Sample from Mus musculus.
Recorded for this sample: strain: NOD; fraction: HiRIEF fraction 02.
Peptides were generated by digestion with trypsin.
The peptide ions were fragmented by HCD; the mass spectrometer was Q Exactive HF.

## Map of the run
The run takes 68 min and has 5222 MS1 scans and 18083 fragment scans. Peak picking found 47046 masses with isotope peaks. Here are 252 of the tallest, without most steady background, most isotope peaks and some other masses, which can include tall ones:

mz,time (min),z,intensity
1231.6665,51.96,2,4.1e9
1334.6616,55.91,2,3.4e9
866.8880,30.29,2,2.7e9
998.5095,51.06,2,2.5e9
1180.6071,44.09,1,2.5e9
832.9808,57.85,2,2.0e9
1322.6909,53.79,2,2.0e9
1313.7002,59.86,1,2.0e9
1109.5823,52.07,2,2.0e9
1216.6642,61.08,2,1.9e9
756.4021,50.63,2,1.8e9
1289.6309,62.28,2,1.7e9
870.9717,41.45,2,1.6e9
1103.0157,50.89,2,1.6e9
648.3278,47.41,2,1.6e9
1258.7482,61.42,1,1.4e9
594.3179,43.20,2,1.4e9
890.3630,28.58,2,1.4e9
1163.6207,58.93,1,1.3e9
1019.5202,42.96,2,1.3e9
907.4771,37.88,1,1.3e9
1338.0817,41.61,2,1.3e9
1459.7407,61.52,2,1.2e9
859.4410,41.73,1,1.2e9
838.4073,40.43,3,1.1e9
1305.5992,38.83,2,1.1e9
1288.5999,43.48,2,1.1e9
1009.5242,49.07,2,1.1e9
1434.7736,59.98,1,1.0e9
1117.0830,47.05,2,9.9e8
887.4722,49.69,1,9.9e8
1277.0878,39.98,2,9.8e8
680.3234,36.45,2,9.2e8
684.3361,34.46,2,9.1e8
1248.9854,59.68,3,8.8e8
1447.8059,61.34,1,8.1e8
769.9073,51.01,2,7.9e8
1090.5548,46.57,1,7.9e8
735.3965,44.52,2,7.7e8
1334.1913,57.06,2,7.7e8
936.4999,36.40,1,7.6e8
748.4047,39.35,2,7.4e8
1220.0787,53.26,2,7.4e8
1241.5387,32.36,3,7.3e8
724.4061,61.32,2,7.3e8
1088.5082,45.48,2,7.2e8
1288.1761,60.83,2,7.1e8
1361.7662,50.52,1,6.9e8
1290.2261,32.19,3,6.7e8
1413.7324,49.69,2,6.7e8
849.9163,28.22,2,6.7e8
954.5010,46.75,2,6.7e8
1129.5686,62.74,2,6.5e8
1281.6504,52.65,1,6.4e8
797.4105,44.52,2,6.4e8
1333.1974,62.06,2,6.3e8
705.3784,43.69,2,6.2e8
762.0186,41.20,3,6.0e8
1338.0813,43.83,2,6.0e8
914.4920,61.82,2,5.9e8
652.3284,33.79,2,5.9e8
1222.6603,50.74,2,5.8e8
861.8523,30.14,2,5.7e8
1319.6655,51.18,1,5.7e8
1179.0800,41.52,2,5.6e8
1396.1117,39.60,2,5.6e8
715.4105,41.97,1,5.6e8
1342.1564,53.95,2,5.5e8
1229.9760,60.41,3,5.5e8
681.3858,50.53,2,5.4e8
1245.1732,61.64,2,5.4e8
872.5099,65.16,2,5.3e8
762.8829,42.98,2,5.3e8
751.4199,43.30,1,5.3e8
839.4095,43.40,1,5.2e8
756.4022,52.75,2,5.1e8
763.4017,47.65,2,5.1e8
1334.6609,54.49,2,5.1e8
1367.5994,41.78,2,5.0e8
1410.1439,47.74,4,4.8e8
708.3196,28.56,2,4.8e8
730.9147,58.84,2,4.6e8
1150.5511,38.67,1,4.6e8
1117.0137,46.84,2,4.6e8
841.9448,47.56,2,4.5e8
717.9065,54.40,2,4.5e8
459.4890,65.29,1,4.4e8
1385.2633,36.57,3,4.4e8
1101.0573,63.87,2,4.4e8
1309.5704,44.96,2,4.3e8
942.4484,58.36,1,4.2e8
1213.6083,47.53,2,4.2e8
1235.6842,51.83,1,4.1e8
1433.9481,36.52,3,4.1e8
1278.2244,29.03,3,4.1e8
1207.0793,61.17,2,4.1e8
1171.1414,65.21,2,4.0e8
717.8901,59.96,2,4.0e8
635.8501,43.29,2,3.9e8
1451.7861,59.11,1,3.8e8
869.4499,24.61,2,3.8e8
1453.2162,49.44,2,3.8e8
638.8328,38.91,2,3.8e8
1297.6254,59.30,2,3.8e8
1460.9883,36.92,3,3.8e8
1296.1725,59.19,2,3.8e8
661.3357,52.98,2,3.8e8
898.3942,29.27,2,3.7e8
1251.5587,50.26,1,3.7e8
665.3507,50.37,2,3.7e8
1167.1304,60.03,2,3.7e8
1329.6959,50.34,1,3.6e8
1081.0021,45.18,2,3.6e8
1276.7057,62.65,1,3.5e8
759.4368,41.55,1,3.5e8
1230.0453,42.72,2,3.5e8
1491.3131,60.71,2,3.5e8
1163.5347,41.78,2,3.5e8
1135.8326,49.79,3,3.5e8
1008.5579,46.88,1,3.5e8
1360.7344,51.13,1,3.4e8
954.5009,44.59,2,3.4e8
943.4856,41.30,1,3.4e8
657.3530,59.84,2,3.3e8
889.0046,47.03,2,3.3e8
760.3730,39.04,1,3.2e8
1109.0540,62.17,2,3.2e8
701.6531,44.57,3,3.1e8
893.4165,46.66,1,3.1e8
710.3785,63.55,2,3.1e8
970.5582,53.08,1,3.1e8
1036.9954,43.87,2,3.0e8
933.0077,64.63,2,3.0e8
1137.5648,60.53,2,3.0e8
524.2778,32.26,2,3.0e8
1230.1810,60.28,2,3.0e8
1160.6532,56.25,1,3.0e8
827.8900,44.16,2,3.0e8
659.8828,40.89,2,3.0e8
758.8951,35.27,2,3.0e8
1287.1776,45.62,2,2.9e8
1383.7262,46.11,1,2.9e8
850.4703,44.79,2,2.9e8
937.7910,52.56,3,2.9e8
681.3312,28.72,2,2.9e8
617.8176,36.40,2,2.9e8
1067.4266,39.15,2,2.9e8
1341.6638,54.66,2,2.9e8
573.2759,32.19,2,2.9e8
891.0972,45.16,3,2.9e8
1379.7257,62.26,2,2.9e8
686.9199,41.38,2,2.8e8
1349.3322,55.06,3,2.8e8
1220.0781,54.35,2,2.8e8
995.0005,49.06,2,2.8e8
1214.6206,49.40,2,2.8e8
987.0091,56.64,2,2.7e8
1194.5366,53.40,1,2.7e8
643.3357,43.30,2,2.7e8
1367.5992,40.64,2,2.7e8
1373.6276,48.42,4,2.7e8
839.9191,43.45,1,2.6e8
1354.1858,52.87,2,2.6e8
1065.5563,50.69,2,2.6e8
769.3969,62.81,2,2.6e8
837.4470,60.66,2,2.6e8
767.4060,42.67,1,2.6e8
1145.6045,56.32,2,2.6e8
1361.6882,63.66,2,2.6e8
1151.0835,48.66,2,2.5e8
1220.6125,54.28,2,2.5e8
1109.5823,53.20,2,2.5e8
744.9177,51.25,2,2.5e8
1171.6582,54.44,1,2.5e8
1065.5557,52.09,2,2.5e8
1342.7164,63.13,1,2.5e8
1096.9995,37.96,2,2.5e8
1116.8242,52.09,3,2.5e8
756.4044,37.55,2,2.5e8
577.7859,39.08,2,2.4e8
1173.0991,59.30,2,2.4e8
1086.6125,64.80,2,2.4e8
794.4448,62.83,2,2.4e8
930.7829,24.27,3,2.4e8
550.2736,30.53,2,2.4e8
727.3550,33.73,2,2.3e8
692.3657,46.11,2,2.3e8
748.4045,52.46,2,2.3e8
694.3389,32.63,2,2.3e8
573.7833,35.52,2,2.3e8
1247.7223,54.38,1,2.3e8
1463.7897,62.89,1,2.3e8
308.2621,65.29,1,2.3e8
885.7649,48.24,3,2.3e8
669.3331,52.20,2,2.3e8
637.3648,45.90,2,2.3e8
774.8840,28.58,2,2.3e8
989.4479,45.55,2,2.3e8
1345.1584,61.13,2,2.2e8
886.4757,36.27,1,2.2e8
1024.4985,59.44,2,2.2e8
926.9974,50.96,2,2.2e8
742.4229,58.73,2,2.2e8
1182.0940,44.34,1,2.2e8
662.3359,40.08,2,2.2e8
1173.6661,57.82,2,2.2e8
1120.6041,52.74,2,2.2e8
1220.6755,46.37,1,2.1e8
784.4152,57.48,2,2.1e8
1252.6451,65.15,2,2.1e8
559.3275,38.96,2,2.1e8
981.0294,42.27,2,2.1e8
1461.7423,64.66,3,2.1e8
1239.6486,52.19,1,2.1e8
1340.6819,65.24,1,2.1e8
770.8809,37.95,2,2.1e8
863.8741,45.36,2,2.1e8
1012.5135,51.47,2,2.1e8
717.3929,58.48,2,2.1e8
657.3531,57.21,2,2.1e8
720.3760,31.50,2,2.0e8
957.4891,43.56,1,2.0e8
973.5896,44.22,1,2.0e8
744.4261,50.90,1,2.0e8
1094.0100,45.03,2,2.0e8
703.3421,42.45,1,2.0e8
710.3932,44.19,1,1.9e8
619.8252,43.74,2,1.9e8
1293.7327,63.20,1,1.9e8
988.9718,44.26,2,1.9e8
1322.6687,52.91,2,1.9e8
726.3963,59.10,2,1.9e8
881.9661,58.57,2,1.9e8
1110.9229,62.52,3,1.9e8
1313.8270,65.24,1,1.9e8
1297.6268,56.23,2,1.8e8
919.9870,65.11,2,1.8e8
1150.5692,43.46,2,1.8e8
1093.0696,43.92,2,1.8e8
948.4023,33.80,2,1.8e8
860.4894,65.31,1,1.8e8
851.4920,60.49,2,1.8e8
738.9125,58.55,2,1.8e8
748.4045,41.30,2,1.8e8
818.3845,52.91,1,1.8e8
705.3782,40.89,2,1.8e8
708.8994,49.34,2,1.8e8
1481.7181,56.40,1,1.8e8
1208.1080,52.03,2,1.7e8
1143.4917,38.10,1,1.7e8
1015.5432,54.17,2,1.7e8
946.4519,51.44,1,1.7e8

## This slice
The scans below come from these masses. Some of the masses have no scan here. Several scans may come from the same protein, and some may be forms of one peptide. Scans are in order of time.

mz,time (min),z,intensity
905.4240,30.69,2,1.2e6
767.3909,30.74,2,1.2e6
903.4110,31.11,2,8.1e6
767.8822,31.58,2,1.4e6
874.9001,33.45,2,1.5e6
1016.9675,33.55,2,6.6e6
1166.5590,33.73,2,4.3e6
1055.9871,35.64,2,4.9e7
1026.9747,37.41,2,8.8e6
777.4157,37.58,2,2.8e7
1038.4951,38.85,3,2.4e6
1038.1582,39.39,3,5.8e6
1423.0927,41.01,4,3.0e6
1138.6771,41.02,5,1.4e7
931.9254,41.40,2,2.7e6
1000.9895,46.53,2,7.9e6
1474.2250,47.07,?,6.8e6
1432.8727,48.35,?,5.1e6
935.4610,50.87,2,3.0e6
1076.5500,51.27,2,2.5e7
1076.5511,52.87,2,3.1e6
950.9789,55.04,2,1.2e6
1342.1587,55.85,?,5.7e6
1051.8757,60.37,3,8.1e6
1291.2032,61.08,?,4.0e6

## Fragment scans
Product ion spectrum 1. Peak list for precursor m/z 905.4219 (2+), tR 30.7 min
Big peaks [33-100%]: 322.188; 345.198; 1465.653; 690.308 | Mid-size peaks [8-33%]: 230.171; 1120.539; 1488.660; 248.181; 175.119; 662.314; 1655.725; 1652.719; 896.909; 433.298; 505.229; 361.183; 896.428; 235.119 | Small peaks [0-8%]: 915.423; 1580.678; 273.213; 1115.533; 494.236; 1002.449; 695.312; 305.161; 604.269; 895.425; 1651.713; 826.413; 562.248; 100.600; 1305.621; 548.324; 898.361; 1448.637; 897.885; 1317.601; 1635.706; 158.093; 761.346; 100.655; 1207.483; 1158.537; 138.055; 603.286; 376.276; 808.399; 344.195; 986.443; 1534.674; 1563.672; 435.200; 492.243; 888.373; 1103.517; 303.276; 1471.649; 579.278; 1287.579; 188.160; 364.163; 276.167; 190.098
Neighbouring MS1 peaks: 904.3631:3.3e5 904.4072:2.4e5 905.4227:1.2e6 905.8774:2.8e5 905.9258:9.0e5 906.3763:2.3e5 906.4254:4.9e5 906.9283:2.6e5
Best candidate: [TMT6plex]-N[Deamidated]C[Carbamidomethyl]GQPQSLSNGDFR (confidence 99%)
Source protein: Complement C1r-A subcomponent (C1ra, Q8CG16) (or a close relative)
Peak identities:
158.093 y1-NH3
175.119 y1
230.171 whole tag
305.161 y2-NH3
322.188 y2
345.198 b1
494.236 y4
505.229 b2
562.248 b3
662.314 a4
690.308 b4
695.312 y6
808.399 y7
895.425 y8
896.909 precursor-NH3(2+)
915.423 b6
1002.449 b7
1103.517 y10-NH3
1115.533 b8
1120.539 y10
1305.621 y12
1465.653 y13
1488.660 b12

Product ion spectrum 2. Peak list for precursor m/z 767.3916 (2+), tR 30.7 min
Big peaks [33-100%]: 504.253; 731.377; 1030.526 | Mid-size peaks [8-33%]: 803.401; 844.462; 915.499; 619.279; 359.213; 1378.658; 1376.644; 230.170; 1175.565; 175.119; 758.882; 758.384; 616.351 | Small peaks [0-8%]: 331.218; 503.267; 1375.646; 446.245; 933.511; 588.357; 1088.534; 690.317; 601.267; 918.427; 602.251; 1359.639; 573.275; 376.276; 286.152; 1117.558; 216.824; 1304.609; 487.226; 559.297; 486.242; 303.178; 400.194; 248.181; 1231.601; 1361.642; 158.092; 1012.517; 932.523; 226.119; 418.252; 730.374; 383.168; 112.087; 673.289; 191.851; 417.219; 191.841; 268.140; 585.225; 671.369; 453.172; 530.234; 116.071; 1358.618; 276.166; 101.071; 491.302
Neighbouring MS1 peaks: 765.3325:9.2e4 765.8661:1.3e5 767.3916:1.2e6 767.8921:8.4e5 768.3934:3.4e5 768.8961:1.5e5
Best candidate: [TMT6plex]-ESGIDLADSNQR (confidence 99%)
Source protein: Vascular endothelial growth factor receptor 3 (Flt4, P35917)
Peak identities:
101.071 imm Q
112.087 imm R-NH3
158.092 y1-NH3
175.119 y1
230.170 whole tag
286.152 y2-NH3
303.178 y2
331.218 a1
359.213 b1
400.194 y3-NH3
417.219 y3
418.252 a2
446.245 b2
486.242 y4-H2O
487.226 y4-NH3
503.267 b3
504.253 y4
588.357 a4
601.267 y5-H2O
602.251 y5-NH3
616.351 b4
619.279 y5
673.289 y6-NH3
690.317 y6
731.377 b5
758.384 precursor-H2O(2+)
758.882 precursor-NH3(2+)
803.401 y7
844.462 b6
915.499 b7
918.427 y8
1012.517 b8-H2O
1030.526 b8
1088.534 y10
1117.558 b9
1175.565 y11
1231.601 b10

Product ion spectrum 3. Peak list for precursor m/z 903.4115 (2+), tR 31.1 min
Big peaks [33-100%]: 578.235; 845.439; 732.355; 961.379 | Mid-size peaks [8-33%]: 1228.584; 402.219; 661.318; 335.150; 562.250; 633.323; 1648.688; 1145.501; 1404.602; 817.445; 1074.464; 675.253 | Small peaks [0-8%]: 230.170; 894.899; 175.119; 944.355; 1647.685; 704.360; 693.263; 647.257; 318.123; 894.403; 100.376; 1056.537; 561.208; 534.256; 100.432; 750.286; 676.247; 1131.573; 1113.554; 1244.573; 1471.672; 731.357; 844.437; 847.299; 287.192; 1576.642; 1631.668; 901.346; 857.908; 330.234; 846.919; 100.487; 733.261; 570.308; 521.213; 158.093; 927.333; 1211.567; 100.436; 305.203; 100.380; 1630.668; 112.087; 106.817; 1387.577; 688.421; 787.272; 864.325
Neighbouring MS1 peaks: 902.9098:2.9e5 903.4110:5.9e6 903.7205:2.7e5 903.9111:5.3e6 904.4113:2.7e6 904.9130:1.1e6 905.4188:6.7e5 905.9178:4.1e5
Best candidate: [TMT6plex]-GDC[Carbamidomethyl]VALPNGDGGEC[Carbamidomethyl]R (confidence 99%)
Source protein: HMW kininogen-II (Kng2, Q6S9I3)
Peak identities:
112.087 imm R-NH3
158.093 y1-NH3
175.119 y1
230.170 whole tag
287.192 b1
318.123 y2-NH3
335.150 y2
402.219 b2
521.213 y4
534.256 a3
561.208 y5-NH3
562.250 b3
578.235 y5
633.323 a4
661.318 b4
675.253 y6-H2O
693.263 y6
704.360 a5
732.355 b5
733.261 y7-NH3
750.286 y7
817.445 a6
845.439 b6
847.299 y8-NH3
864.325 y8
894.403 precursor-H2O(2+)
894.899 precursor-NH3(2+)
944.355 y9-NH3
961.379 y9
1056.537 b8
1074.464 y10
1113.554 b9
1145.501 y11
1211.567 b10-NH3
1228.584 b10
1244.573 y12
1387.577 y13-NH3
1404.602 y13
1471.672 b13

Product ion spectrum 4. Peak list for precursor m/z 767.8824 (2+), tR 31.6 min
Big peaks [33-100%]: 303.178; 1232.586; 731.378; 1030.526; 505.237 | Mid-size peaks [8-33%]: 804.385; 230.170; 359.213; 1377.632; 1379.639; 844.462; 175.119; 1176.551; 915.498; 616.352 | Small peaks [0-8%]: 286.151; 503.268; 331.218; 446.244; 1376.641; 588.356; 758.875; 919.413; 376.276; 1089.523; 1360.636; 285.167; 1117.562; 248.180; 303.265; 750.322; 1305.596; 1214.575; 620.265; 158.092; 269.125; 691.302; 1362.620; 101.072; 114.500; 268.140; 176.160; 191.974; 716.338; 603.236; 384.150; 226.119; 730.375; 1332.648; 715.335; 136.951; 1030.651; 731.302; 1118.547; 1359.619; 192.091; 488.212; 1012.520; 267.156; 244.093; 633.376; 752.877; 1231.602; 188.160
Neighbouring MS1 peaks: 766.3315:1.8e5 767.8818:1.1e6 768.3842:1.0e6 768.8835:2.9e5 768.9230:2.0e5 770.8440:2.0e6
Against scan 2, this peptide measures about 0.98 Da heavier. The peaks in common include that scan's b4, b5, b6, b7, b8, b9, y1 and y2. Shifted by that mass: that scan's b10 to 1232.586, y4 to 505.237, y5 to 620.265, y6 to 691.302, y7 to 804.385.
Best candidate: [TMT6plex]-ESGIDLADSN[Deamidated]QR (confidence 99%)
Source protein: Vascular endothelial growth factor receptor 3 (Flt4, P35917)
Peak identities:
101.072 imm Q
158.092 y1-NH3
175.119 y1
230.170 whole tag
244.093 int N[Deamidated]Q
285.167 y2-H2O
286.151 y2-NH3
303.178 y2
331.218 a1
359.213 b1
446.244 b2
488.212 y4-NH3
503.268 b3
505.237 y4
588.356 a4
603.236 y5-NH3
616.352 b4
620.265 y5
691.302 y6
731.378 b5
758.875 precursor-H2O(2+)
804.385 y7
844.462 b6
915.498 b7
919.413 y8
1012.520 b8-H2O
1030.526 b8
1089.523 y10
1117.562 b9
1176.551 y11
1214.575 b10-H2O
1232.586 b10
1332.648 a11
1360.636 b11

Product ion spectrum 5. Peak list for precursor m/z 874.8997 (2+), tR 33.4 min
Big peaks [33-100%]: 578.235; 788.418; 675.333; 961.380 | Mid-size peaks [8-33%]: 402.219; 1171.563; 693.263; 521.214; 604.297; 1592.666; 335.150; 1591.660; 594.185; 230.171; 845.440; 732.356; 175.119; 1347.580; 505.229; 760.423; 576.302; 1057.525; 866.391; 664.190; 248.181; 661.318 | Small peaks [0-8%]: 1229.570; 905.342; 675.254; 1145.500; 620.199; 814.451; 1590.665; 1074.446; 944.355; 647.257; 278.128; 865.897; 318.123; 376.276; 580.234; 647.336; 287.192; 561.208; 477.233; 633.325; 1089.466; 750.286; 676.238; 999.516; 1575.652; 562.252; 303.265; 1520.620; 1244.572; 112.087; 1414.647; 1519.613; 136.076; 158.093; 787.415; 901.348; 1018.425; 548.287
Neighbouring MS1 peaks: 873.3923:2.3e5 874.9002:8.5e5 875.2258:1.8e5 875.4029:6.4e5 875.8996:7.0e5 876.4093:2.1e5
Relative to scan 3, this peptide measures about 57.02 Da lighter. Recurring here: that scan's y2, y4, y5, y6, y7, y9, y11 and y12. Shifted by that mass: that scan's b3 to 505.229 (b2 here), b4 to 604.297 (b3 here), b5 to 675.333 (b4 here), b6 to 788.418 (b5 here), b8 to 999.516 (b7 here).
Best candidate: [TMT6plex]-DC[Carbamidomethyl]VALPNGDGGEC[Carbamidomethyl]R (confidence 99%)
Source protein: HMW kininogen-II (Kng2, Q6S9I3)
Peak identities:
112.087 imm R-NH3
158.093 y1-NH3
175.119 y1
230.171 whole tag
318.123 y2-NH3
335.150 y2
477.233 a2
505.229 b2
521.214 y4
561.208 y5-NH3
576.302 a3
578.235 y5
604.297 b3
647.336 a4
675.254 y6-H2O
675.333 b4
676.238 y6-NH3
693.263 y6
750.286 y7
760.423 a5
788.418 b5
865.897 precursor-H2O(2+)
866.391 precursor-NH3(2+)
944.355 y9-NH3
961.380 y9
999.516 b7
1145.500 y11
1171.563 b9
1244.572 y12
1414.647 b12

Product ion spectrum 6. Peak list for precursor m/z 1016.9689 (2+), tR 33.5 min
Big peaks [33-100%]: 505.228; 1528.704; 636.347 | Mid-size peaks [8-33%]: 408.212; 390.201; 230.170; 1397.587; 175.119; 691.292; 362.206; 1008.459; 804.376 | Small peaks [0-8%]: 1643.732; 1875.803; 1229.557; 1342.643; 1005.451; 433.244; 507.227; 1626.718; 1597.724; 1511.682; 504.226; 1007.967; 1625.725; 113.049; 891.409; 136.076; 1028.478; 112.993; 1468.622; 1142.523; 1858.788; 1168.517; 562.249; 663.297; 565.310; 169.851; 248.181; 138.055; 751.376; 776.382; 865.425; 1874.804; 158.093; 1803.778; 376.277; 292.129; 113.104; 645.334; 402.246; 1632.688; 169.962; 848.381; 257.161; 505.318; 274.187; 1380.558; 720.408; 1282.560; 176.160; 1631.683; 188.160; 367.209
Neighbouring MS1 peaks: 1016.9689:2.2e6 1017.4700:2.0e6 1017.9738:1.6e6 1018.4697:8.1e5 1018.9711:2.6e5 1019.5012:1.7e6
Best candidate: [TMT6plex]-C[Carbamidomethyl]N[Deamidated]GEISNYNDAYQVR (confidence 99%)
Source protein: alpha-amylase (Q61297)
Peak identities:
136.076 imm Y
158.093 y1-NH3
175.119 y1
230.170 whole tag
257.161 y2-NH3
274.187 y2
292.129 int YQ
362.206 a1
390.201 b1
402.246 y3
505.228 b2
562.249 b3
565.310 y4
636.347 y5
663.297 a4
691.292 b4
751.376 y6
776.382 a5
804.376 b5
865.425 y7
891.409 b6
1005.451 b7
1007.967 precursor-H2O(2+)
1008.459 precursor-NH3(2+)
1028.478 y8
1142.523 y9
1168.517 b8
1229.557 y10
1282.560 b9
1342.643 y11
1380.558 b10-NH3
1397.587 b10
1468.622 b11
1511.682 y13-NH3
1528.704 y13
1625.725 y14-H2O
1626.718 y14-NH3
1631.683 b12
1632.688 b12 M+1
1643.732 y14

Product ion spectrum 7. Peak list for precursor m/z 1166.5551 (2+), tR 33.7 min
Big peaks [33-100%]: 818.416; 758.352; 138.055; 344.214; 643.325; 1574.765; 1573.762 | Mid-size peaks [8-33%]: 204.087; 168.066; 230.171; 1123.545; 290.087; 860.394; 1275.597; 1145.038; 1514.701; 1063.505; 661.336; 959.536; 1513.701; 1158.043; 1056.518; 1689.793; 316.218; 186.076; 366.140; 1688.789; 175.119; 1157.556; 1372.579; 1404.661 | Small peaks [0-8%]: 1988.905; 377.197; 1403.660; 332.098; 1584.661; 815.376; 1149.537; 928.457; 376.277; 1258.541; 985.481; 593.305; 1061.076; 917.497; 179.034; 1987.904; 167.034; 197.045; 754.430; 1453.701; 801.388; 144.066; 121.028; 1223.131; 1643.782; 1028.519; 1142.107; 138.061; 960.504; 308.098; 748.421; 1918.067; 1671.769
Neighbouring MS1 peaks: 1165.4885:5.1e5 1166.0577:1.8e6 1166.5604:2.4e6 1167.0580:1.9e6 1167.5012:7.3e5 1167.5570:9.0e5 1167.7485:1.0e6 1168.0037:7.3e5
Best candidate: [TMT6plex]-NPSDN[Deamidated]GIGAPTSGDGPAGPYTR selected as M+1 (confidence 75%)
Source protein: Acidic mammalian chitinase (Chia, Q91XA9), if the peptide is right
Peak identities:
175.119 y1
230.171 whole tag
316.218 a1
344.214 b1
593.305 y5
643.325 b4
758.352 b5
801.388 y8-NH3
815.376 b6
818.416 y8
928.457 b7
985.481 b8
1028.519 a9
1056.518 b9
1275.597 y13
1403.660 y15
1404.661 y15 M+1
1513.701 b14
1514.701 b14 M+1
1573.762 y17
1574.765 y17 M+1
1671.769 y18-NH3
1688.789 y18
1689.793 y18 M+1
1987.904 y21
1988.905 y21 M+1

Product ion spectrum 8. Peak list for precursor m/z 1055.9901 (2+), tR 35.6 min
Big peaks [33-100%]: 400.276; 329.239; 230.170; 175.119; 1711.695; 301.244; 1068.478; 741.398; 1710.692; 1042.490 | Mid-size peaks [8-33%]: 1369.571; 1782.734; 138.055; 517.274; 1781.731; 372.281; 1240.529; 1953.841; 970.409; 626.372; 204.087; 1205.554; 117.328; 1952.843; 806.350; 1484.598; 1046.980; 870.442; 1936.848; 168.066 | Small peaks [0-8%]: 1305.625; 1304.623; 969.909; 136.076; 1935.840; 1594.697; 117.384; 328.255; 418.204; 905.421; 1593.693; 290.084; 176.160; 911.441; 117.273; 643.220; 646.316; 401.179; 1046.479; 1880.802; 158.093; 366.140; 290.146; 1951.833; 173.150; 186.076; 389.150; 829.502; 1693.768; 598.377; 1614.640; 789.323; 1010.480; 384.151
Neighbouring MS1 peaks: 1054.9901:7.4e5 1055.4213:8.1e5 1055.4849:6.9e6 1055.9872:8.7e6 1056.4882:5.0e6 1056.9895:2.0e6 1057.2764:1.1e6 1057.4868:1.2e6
Best candidate: [TMT6plex]-VAPEDEGDYVC[Carbamidomethyl]EVQDR selected as M+1 (confidence 99%)
Source protein: Vascular endothelial growth factor receptor 3 (Flt4, P35917)
Peak identities:
136.076 imm Y
158.093 y1-NH3
175.119 y1
230.170 whole tag
290.146 y2
301.244 a1
329.239 b1
372.281 a2
389.150 int VC[Carbamidomethyl]E
400.276 b2
401.179 y3-NH3
418.204 y3
517.274 y4
598.377 a4
626.372 b4
643.220 int PEDEGD
646.316 y5
741.398 b5
789.323 y6-NH3
806.350 y6
870.442 b6
905.421 y7
1042.490 b8
1046.479 precursor-H2O(2+)
1046.980 precursor-NH3(2+)
1068.478 y8
1205.554 b9
1240.529 y10
1304.623 b10
1305.625 b10 M+1
1369.571 y11
1484.598 y12
1593.693 b12
1594.697 b12 M+1
1710.692 y14
1711.695 y14 M+1
1781.731 y15
1782.734 y15 M+1
1935.840 b15
1936.848 b15 M+1

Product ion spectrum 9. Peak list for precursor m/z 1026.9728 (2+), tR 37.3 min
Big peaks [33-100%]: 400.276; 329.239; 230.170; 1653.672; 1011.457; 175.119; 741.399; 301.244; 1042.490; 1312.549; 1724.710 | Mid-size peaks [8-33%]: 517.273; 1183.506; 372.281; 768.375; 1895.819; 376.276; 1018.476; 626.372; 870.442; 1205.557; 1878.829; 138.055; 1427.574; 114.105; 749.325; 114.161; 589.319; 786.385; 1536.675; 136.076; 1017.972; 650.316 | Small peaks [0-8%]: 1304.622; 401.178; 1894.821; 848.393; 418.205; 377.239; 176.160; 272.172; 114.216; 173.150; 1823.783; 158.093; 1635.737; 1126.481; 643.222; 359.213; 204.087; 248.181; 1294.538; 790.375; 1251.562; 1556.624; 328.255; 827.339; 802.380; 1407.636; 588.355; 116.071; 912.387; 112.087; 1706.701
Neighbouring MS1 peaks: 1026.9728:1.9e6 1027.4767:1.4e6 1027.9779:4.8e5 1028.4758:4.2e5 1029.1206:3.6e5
Best candidate: [TMT6plex]-VAPEDEGDYVCEVQDR (confidence 99%)
Source protein: Vascular endothelial growth factor receptor 3 (Flt4, P35917)
Peak identities:
112.087 imm R-NH3
136.076 imm Y
158.093 y1-NH3
175.119 y1
230.170 whole tag
301.244 a1
329.239 b1
372.281 a2
400.276 b2
401.178 y3-NH3
418.205 y3
517.273 y4
626.372 b4
643.222 int PEDEGD
741.399 b5
749.325 y6
827.339 y14(2+)
848.393 y7
870.442 b6
1011.457 y8
1017.972 precursor-H2O(2+)
1018.476 precursor-H2O(2+) M+1
1042.490 b8
1126.481 y9
1183.506 y10
1205.557 b9
1294.538 y11-H2O
1304.622 b10
1312.549 y11
1407.636 b11
1427.574 y12
1536.675 b12
1556.624 y13
1635.737 b13
1653.672 y14
1706.701 y15-H2O
1724.710 y15
1878.829 b15

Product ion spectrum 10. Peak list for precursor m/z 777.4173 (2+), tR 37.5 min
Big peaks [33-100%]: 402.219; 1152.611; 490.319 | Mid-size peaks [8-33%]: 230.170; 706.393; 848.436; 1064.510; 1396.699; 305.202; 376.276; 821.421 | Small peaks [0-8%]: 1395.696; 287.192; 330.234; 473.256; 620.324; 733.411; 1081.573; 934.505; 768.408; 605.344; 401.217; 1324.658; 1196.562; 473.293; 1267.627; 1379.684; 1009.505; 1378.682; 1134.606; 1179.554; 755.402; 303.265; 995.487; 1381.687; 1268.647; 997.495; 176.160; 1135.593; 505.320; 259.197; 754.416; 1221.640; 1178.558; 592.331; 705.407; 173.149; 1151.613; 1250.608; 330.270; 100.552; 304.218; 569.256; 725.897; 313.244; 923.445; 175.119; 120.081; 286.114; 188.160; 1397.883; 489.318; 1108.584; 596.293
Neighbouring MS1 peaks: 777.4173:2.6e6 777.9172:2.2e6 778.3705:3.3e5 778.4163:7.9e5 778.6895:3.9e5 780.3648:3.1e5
Best candidate: [TMT6plex]-GN[Deamidated]AFLDTDNK[TMT6plex] (confidence 99%)
Source protein: HMW kininogen-II (Kng2, Q6S9I3)
Peak identities:
120.081 imm F
230.170 whole tag
259.197 a1
287.192 b1
376.276 y1
402.219 b2
473.256 b3
473.293 y2-NH3
490.319 y2
592.331 a4
605.344 y3
620.324 b4
706.393 y4
733.411 b5
768.408 precursor-H2O(2+)
821.421 y5
848.436 b6
934.505 y6
1064.510 b8
1081.573 y7
1134.606 y8-H2O
1135.593 y8-NH3
1152.611 y8
1178.558 b9
1250.608 y9-NH3
1267.627 y9

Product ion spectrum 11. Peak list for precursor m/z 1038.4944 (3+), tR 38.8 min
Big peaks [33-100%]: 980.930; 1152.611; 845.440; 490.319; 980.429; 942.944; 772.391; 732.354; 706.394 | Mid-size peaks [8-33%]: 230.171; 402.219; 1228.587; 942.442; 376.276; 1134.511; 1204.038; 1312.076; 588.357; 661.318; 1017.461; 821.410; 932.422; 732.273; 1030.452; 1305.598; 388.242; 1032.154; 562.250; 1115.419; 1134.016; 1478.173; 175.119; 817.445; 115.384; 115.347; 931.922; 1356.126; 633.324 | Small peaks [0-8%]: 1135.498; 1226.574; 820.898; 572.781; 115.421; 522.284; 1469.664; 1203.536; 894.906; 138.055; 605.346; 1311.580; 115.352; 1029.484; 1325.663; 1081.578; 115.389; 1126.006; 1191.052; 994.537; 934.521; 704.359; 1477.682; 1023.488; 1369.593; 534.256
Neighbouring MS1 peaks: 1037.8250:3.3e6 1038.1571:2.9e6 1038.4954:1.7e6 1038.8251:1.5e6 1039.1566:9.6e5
Best candidate: [TMT6plex]-GDC[Carbamidomethyl]VALPNGDGGEC[Carbamidomethyl]RGN[Deamidated]AFLDTDNK[TMT6plex] selected as M+2 (confidence 90%)
Source protein: HMW kininogen-II (Kng2, Q6S9I3)
Peak identities:
230.171 whole tag
376.276 y1
402.219 b2
490.319 y2
534.256 a3
562.250 b3
605.346 y3
633.324 a4
661.318 b4
704.359 a5
706.394 y4
732.354 b5
817.445 a6
820.898 y12(2+)
845.440 b6
942.442 y15(2+)
942.944 y15(2+) M+1
980.429 b17(2+)
980.930 b17(2+) M+1
1032.154 precursor-NH3(3+)
1081.578 y7
1134.016 y19(2+)
1134.511 y19(2+) M+1
1152.611 y8
1203.536 b21(2+)
1204.038 b21(2+) M+1
1228.587 b10
1311.580 b23(2+)
1312.076 b23(2+) M+1

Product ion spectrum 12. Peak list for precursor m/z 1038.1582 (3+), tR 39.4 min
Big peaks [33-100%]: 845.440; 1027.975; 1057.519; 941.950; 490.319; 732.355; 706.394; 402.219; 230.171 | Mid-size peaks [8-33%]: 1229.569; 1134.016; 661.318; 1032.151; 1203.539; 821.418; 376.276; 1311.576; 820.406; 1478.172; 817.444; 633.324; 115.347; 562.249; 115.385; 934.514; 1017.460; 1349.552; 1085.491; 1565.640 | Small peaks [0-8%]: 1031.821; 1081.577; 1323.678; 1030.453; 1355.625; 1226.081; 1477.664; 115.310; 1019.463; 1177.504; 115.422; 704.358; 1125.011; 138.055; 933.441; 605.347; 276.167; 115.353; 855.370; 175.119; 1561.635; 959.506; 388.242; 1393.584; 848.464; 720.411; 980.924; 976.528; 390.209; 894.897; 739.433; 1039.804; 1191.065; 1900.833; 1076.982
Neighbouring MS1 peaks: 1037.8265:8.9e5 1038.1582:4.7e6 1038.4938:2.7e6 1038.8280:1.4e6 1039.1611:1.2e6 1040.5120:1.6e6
Best candidate: [TMT6plex]-GDC[Carbamidomethyl]VALPN[Deamidated]GDGGEC[Carbamidomethyl]RGNAFLDTDNK[TMT6plex] selected as M+1 (confidence 90%)
Source protein: HMW kininogen-II (Kng2, Q6S9I3)
Peak identities:
230.171 whole tag
376.276 y1
402.219 b2
490.319 y2
562.249 b3
605.347 y3
633.324 a4
661.318 b4
704.358 a5
706.394 y4
732.355 b5
817.444 a6
820.406 y12(2+)
821.418 y5
845.440 b6
894.897 b15(2+)
933.441 y15-NH3(2+)
934.514 y6
941.950 y15(2+)
1019.463 y17-NH3(2+)
1027.975 y17(2+)
1031.821 precursor-H2O(3+)
1032.151 precursor-NH3(3+)
1057.519 b8
1076.982 y18-NH3(2+)
1081.577 y7
1085.491 y18(2+)
1125.011 y19-H2O(2+)
1134.016 y19(2+)
1203.539 b21(2+)
1226.081 y21(2+)
1229.569 b10
1311.576 b23(2+)
1323.678 y10
1355.625 y23(2+)

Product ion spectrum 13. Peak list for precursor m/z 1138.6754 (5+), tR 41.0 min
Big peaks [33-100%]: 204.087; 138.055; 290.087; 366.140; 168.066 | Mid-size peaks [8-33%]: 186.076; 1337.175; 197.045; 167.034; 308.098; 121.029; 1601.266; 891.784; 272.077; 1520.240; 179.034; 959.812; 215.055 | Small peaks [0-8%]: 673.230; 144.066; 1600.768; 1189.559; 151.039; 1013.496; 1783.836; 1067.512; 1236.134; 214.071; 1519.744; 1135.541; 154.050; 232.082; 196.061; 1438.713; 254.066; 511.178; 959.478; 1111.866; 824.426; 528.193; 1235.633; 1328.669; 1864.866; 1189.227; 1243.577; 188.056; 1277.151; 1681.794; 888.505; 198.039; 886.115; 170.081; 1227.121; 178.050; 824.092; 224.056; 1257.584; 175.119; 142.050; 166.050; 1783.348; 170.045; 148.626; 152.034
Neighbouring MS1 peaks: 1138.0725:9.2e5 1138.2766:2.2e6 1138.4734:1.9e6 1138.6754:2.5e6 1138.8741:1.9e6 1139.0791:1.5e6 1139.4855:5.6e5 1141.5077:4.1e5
Best candidate: not identified

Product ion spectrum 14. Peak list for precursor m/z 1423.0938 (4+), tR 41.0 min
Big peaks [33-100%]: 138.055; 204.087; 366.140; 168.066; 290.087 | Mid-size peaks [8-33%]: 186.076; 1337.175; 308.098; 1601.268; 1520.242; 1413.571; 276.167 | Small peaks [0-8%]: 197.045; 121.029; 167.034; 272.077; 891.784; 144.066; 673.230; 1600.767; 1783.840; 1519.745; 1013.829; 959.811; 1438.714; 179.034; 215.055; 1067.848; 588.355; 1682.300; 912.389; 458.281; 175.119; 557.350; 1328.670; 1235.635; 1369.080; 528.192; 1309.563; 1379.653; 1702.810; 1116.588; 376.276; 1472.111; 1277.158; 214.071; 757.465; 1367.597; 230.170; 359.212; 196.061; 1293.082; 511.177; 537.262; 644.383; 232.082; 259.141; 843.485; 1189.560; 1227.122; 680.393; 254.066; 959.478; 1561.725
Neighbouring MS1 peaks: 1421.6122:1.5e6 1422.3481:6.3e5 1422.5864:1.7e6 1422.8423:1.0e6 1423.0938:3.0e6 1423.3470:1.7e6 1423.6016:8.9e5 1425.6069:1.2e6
Best candidate: no reliable match

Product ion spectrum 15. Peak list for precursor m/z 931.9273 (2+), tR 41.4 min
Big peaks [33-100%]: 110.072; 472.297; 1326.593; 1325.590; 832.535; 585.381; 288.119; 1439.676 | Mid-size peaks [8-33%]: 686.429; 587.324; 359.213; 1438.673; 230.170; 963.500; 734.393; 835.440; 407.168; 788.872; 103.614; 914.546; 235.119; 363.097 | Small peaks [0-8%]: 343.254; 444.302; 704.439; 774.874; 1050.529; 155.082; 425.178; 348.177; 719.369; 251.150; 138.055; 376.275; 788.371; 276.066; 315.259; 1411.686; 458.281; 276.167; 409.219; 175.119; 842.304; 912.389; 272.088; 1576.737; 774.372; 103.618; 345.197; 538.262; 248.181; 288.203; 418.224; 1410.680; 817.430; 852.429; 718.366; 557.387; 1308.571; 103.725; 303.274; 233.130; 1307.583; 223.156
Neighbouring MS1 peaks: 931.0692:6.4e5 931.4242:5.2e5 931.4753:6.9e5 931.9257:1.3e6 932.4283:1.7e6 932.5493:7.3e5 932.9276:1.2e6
Best candidate: [TMT6plex]-IEDFTQSC[Carbamidomethyl]DLHPGD (confidence 99%)
Source protein: HMW kininogen-II (Kng2, Q6S9I3)
Peak identities:
110.072 imm H
155.082 int PG
223.156 int LH-CO
230.170 whole tag
235.119 int HP
251.150 int LH
276.066 int C[Carbamidomethyl]D
288.119 y3
315.259 a1
343.254 b1
363.097 int SC[Carbamidomethyl]D
407.168 y7(2+)
425.178 y4
444.302 a2
472.297 b2
538.262 y5
587.324 b3
734.393 b4
788.371 b11(2+)
817.430 b5-H2O
835.440 b5
963.500 b6
1050.529 b7
1307.583 b9-H2O
1308.571 b9-NH3
1325.590 b9
1326.593 b9 M+1
1410.680 a10
1411.686 a10 M+1
1438.673 b10
1439.676 b10 M+1

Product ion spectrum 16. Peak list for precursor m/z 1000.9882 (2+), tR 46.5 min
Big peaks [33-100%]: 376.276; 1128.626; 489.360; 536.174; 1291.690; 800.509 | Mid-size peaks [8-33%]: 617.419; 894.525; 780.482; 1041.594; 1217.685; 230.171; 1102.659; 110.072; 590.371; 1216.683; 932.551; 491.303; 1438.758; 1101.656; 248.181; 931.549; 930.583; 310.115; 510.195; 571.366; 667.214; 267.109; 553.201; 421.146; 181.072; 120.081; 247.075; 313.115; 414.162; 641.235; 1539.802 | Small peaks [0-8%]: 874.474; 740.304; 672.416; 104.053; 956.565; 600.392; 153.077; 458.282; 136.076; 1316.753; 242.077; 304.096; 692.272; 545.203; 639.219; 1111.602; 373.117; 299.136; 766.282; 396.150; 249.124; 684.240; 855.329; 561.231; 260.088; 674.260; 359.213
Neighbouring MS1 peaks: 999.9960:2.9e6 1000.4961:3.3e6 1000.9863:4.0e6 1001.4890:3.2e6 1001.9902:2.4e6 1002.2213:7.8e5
Best candidate: MDGSATFYSFNYQIK[TMT6plex] (confidence 99%)
Source protein: HMW kininogen-II (Kng2, Q6S9I3)
Peak identities:
104.053 imm M
120.081 imm F
136.076 imm Y
230.171 whole tag
242.077 int DGS-H2O
247.075 b2
249.124 int TF
260.088 int DGS
304.096 b3
373.117 b4-H2O
376.276 y1
489.360 y2
545.203 b6-H2O
600.392 y3-NH3
617.419 y3
692.272 b7-H2O
780.482 y4
855.329 b8-H2O
894.525 y5
1041.594 y6
1111.602 y7-NH3
1128.626 y7
1291.690 y8
1438.758 y9
1539.802 y10

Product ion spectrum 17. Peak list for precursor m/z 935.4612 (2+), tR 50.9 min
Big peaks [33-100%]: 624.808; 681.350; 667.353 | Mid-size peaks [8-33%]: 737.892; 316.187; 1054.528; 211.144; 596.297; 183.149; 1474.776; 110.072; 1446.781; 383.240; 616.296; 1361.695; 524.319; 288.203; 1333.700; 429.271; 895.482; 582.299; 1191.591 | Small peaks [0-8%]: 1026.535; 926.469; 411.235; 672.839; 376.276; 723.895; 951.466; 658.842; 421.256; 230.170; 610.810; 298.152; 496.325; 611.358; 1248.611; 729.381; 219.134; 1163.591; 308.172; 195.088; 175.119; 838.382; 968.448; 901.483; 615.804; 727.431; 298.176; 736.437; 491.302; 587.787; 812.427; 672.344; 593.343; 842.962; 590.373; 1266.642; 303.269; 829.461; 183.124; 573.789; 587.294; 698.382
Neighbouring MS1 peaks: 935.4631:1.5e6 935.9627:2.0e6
Best candidate: [TMT6plex]-DSLLQDGEFTMDLR selected as M+1 (confidence 20%) / [TMT6plex]-DSLLQ[Deamidated]DGEFTMDLR (confidence 5%)
Deamidation and a 13C precursor both add about 1 Da.
Source protein: Profilin-1 (Pfn1, P62962), if the peptide is right
Peak identities (best match):
175.119 y1
230.170 whole tag
288.203 y2
901.483 b6
926.469 precursor-NH3(2+)
968.448 y8

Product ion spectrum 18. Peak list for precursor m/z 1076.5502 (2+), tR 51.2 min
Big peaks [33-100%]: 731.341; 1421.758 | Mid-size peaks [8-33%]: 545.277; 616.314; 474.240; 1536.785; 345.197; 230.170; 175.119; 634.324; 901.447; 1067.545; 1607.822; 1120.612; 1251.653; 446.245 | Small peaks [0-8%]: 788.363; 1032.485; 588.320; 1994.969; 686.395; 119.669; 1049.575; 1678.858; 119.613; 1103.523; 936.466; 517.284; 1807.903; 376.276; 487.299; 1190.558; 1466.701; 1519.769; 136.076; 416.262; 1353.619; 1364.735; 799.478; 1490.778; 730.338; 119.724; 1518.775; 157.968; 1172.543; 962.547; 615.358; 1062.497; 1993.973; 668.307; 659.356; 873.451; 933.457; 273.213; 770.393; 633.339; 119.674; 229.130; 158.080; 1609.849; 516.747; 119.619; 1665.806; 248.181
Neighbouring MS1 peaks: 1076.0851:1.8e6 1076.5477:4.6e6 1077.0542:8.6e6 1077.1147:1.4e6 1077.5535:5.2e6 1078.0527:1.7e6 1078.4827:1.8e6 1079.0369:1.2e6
Best candidate: [TMT6plex]-DEAAN[Deamidated]GLMASYLAQAGLAR (confidence 99%)
Source protein: Collectin-11 (Colec11, Q3SXB8)
Peak identities:
136.076 imm Y
175.119 y1
229.130 y2-NH3
230.170 whole tag
345.197 b1
416.262 y4
446.245 a2
474.240 b2
487.299 y5
517.284 a3
545.277 b3
588.320 a4
615.358 y6
616.314 b4
686.395 y7
731.341 b5
788.363 b6
799.478 y8
873.451 a7
901.447 b7
962.547 y9
1032.485 b8
1049.575 y10
1067.545 precursor-H2O(2+)
1103.523 b9
1120.612 y11
1172.543 b10-H2O
1190.558 b10
1251.653 y12
1353.619 b11
1364.735 y13
1421.758 y14
1466.701 b12
1518.775 y15-H2O
1519.769 y15-NH3
1536.785 y15
1607.822 y16
1665.806 b14
1678.858 y17
1807.903 y18

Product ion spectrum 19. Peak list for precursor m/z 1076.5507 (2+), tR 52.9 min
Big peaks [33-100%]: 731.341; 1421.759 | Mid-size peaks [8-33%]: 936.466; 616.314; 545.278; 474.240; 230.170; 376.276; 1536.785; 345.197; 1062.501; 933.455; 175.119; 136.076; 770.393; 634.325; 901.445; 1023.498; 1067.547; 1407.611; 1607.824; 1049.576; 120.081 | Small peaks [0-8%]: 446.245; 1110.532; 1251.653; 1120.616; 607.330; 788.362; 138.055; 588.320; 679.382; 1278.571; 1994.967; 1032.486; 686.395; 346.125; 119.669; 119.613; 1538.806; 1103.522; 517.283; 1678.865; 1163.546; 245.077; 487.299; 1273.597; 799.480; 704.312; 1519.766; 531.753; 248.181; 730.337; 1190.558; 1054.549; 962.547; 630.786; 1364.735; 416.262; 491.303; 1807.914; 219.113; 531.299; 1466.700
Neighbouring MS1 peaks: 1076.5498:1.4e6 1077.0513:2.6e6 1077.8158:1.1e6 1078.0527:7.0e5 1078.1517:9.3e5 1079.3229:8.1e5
Same precursor as scan 18, but 2 min later. Shared peaks include that scan's y11, y12, y13, y14, y15, y16, y17 and y18.
Best candidate: [TMT6plex]-DEAAN[Deamidated]GLMASYLAQAGLAR (confidence 99%)
Source protein: Collectin-11 (Colec11, Q3SXB8)
Peak identities:
136.076 imm Y
175.119 y1
230.170 whole tag
345.197 b1
416.262 y4
446.245 a2
474.240 b2
487.299 y5
517.283 a3
545.278 b3
588.320 a4
616.314 b4
686.395 y7
731.341 b5
788.362 b6
799.480 y8
901.445 b7
962.547 y9
1032.486 b8
1049.576 y10
1067.547 precursor-H2O(2+)
1103.522 b9
1120.616 y11
1190.558 b10
1251.653 y12
1364.735 y13
1421.759 y14
1466.700 b12
1519.766 y15-NH3
1536.785 y15
1607.824 y16
1678.865 y17
1807.914 y18

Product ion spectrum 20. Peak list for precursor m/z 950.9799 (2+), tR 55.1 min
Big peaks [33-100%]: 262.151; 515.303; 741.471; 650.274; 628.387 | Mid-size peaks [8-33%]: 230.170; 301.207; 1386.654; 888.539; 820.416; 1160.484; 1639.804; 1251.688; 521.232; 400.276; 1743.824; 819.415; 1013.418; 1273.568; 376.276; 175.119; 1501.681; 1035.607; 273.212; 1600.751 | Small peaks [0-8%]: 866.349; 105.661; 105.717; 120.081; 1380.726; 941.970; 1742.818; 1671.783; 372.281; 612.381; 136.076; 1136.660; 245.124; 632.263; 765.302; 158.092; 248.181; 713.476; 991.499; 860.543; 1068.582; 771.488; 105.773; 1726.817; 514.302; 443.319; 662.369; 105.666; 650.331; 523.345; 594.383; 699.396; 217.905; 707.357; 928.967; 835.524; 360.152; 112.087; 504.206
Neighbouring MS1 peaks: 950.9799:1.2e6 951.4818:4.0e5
Best candidate: [TMT6plex]-AVDLLFFTDESGDSR (confidence 99%)
Source protein: Complement C1r-A subcomponent (C1ra, Q8CG16) (or a close relative)
Peak identities:
112.087 imm R-NH3
120.081 imm F
158.092 y1-NH3
175.119 y1
230.170 whole tag
245.124 y2-NH3
262.151 y2
273.212 a1
301.207 b1
360.152 y3-NH3
372.281 a2
400.276 b2
504.206 y5-NH3
515.303 b3
521.232 y5
628.387 b4
632.263 y6-H2O
650.274 y6
713.476 a5
741.471 b5
765.302 y7
860.543 a6
866.349 y8
888.539 b6
941.970 precursor-H2O(2+)
1013.418 y9
1035.607 b7
1136.660 b8
1160.484 y10
1251.688 b9
1273.568 y11
1380.726 b10
1386.654 y12
1501.681 y13
1600.751 y14
1639.804 b13

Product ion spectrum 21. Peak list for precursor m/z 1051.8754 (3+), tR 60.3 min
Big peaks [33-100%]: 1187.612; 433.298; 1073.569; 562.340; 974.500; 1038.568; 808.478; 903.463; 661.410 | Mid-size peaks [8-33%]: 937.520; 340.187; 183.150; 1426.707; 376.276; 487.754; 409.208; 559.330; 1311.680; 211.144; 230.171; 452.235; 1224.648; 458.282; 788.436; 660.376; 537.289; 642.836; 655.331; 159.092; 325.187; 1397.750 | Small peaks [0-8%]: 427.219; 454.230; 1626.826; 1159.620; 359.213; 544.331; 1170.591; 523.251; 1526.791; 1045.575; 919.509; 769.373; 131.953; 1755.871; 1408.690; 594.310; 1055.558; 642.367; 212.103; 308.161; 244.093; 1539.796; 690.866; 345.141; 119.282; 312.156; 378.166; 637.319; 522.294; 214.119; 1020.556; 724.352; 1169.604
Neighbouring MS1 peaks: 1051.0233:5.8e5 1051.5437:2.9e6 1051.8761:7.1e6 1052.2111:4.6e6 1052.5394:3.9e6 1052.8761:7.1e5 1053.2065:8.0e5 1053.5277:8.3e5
Best candidate: [TMT6plex]-EVTTQDAVNPIESLDSWTEFVEGK[TMT6plex] selected as M+1 (confidence 99%)
Source protein: Vascular endothelial growth factor receptor 3 (Flt4, P35917)
Peak identities:
159.092 imm W
183.150 int PI-CO
211.144 int PI
212.103 int NP
214.119 int VN
230.171 whole tag
244.093 int QD
325.187 int NPI
340.187 int PIE
345.141 int TQD
359.213 b1
376.276 y1
378.166 int TEF
427.219 int PIES
433.298 y2
454.230 int NPIE
458.282 b2
544.331 y3-H2O
559.330 b3
562.340 y3
642.367 b4-H2O
655.331 int PIESLD
660.376 b4
661.410 y4
788.436 b5
808.478 y5
903.463 b6
919.509 y6-H2O
937.520 y6
974.500 b7
1020.556 y7-H2O
1038.568 y7
1045.575 a8
1055.558 b8-H2O
1073.569 b8
1159.620 a9
1169.604 b9-H2O
1170.591 b9-NH3
1187.612 b9
1224.648 y8
1311.680 y9
1397.750 b11
1408.690 y10-H2O
1426.707 y10
1526.791 b12
1539.796 y11
1626.826 y12
1755.871 y13

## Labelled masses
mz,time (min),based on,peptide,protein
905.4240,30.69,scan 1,[TMT6plex]-N[Deamidated]C[Carbamidomethyl]GQPQSLSNGDFR,C1ra (or a close relative)
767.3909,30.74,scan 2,[TMT6plex]-ESGIDLADSNQR,Flt4
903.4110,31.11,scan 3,[TMT6plex]-GDC[Carbamidomethyl]VALPNGDGGEC[Carbamidomethyl]R,Kng2
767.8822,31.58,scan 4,[TMT6plex]-ESGIDLADSN[Deamidated]QR,Flt4
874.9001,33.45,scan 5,[TMT6plex]-DC[Carbamidomethyl]VALPNGDGGEC[Carbamidomethyl]R,Kng2
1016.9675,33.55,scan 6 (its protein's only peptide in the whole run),[TMT6plex]-C[Carbamidomethyl]N[Deamidated]GEISNYNDAYQVR,alpha-amylase (Q61297) (rests on one peptide)
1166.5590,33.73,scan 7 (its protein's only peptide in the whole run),[TMT6plex]-NPSDN[Deamidated]GIGAPTSGDGPAGPYTR selected as M+1 (uncertain),"Chia, if the peptide is right (rests on one peptide)"
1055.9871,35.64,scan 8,[TMT6plex]-VAPEDEGDYVC[Carbamidomethyl]EVQDR selected as M+1,Flt4
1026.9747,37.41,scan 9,[TMT6plex]-VAPEDEGDYVCEVQDR,Flt4
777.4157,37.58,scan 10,[TMT6plex]-GN[Deamidated]AFLDTDNK[TMT6plex],Kng2
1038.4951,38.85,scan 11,[TMT6plex]-GDC[Carbamidomethyl]VALPNGDGGEC[Carbamidomethyl]RGN[Deamidated]AFLDTDNK[TMT6plex] selected as M+2,Kng2
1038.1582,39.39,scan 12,[TMT6plex]-GDC[Carbamidomethyl]VALPN[Deamidated]GDGGEC[Carbamidomethyl]RGNAFLDTDNK[TMT6plex] selected as M+1,Kng2
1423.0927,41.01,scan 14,unlabelled,-
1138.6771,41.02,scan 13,unlabelled,-
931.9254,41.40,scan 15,[TMT6plex]-IEDFTQSC[Carbamidomethyl]DLHPGD,Kng2
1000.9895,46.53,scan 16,MDGSATFYSFNYQIK[TMT6plex],Kng2
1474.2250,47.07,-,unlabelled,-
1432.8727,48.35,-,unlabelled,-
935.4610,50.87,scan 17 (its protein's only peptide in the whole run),[TMT6plex]-DSLLQDGEFTMDLR selected as M+1 (only a guess),"Pfn1, if the peptide is right (rests on one peptide)"
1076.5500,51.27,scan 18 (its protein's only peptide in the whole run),[TMT6plex]-DEAAN[Deamidated]GLMASYLAQAGLAR,Colec11 (rests on one peptide)
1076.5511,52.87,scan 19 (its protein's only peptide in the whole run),[TMT6plex]-DEAAN[Deamidated]GLMASYLAQAGLAR,Colec11 (rests on one peptide)
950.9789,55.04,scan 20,[TMT6plex]-AVDLLFFTDESGDSR,C1ra (or a close relative)
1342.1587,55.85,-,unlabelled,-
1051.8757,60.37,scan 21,[TMT6plex]-EVTTQDAVNPIESLDSWTEFVEGK[TMT6plex] selected as M+1,Flt4
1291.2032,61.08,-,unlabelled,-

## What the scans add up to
- Scans 1 and 20: 2 peptides of Complement C1r-A subcomponent (C1ra, Q8CG16). These scans cover residues 281-295 and 374-387 of its 707 residues. Each could also come from a close relative.
- Scans 2, 4, 8, 9 and 21: 3 peptides of Vascular endothelial growth factor receptor 3 (Flt4, P35917). These scans cover residues 491-514, 643-658 and 721-732 of its 1363 residues.
- Scans 3, 5, 10, 11, 12, 15 and 16: 6 peptides of HMW kininogen-II (Kng2, Q6S9I3). These scans cover residues 65-79 and 215-253 of its 644 residues.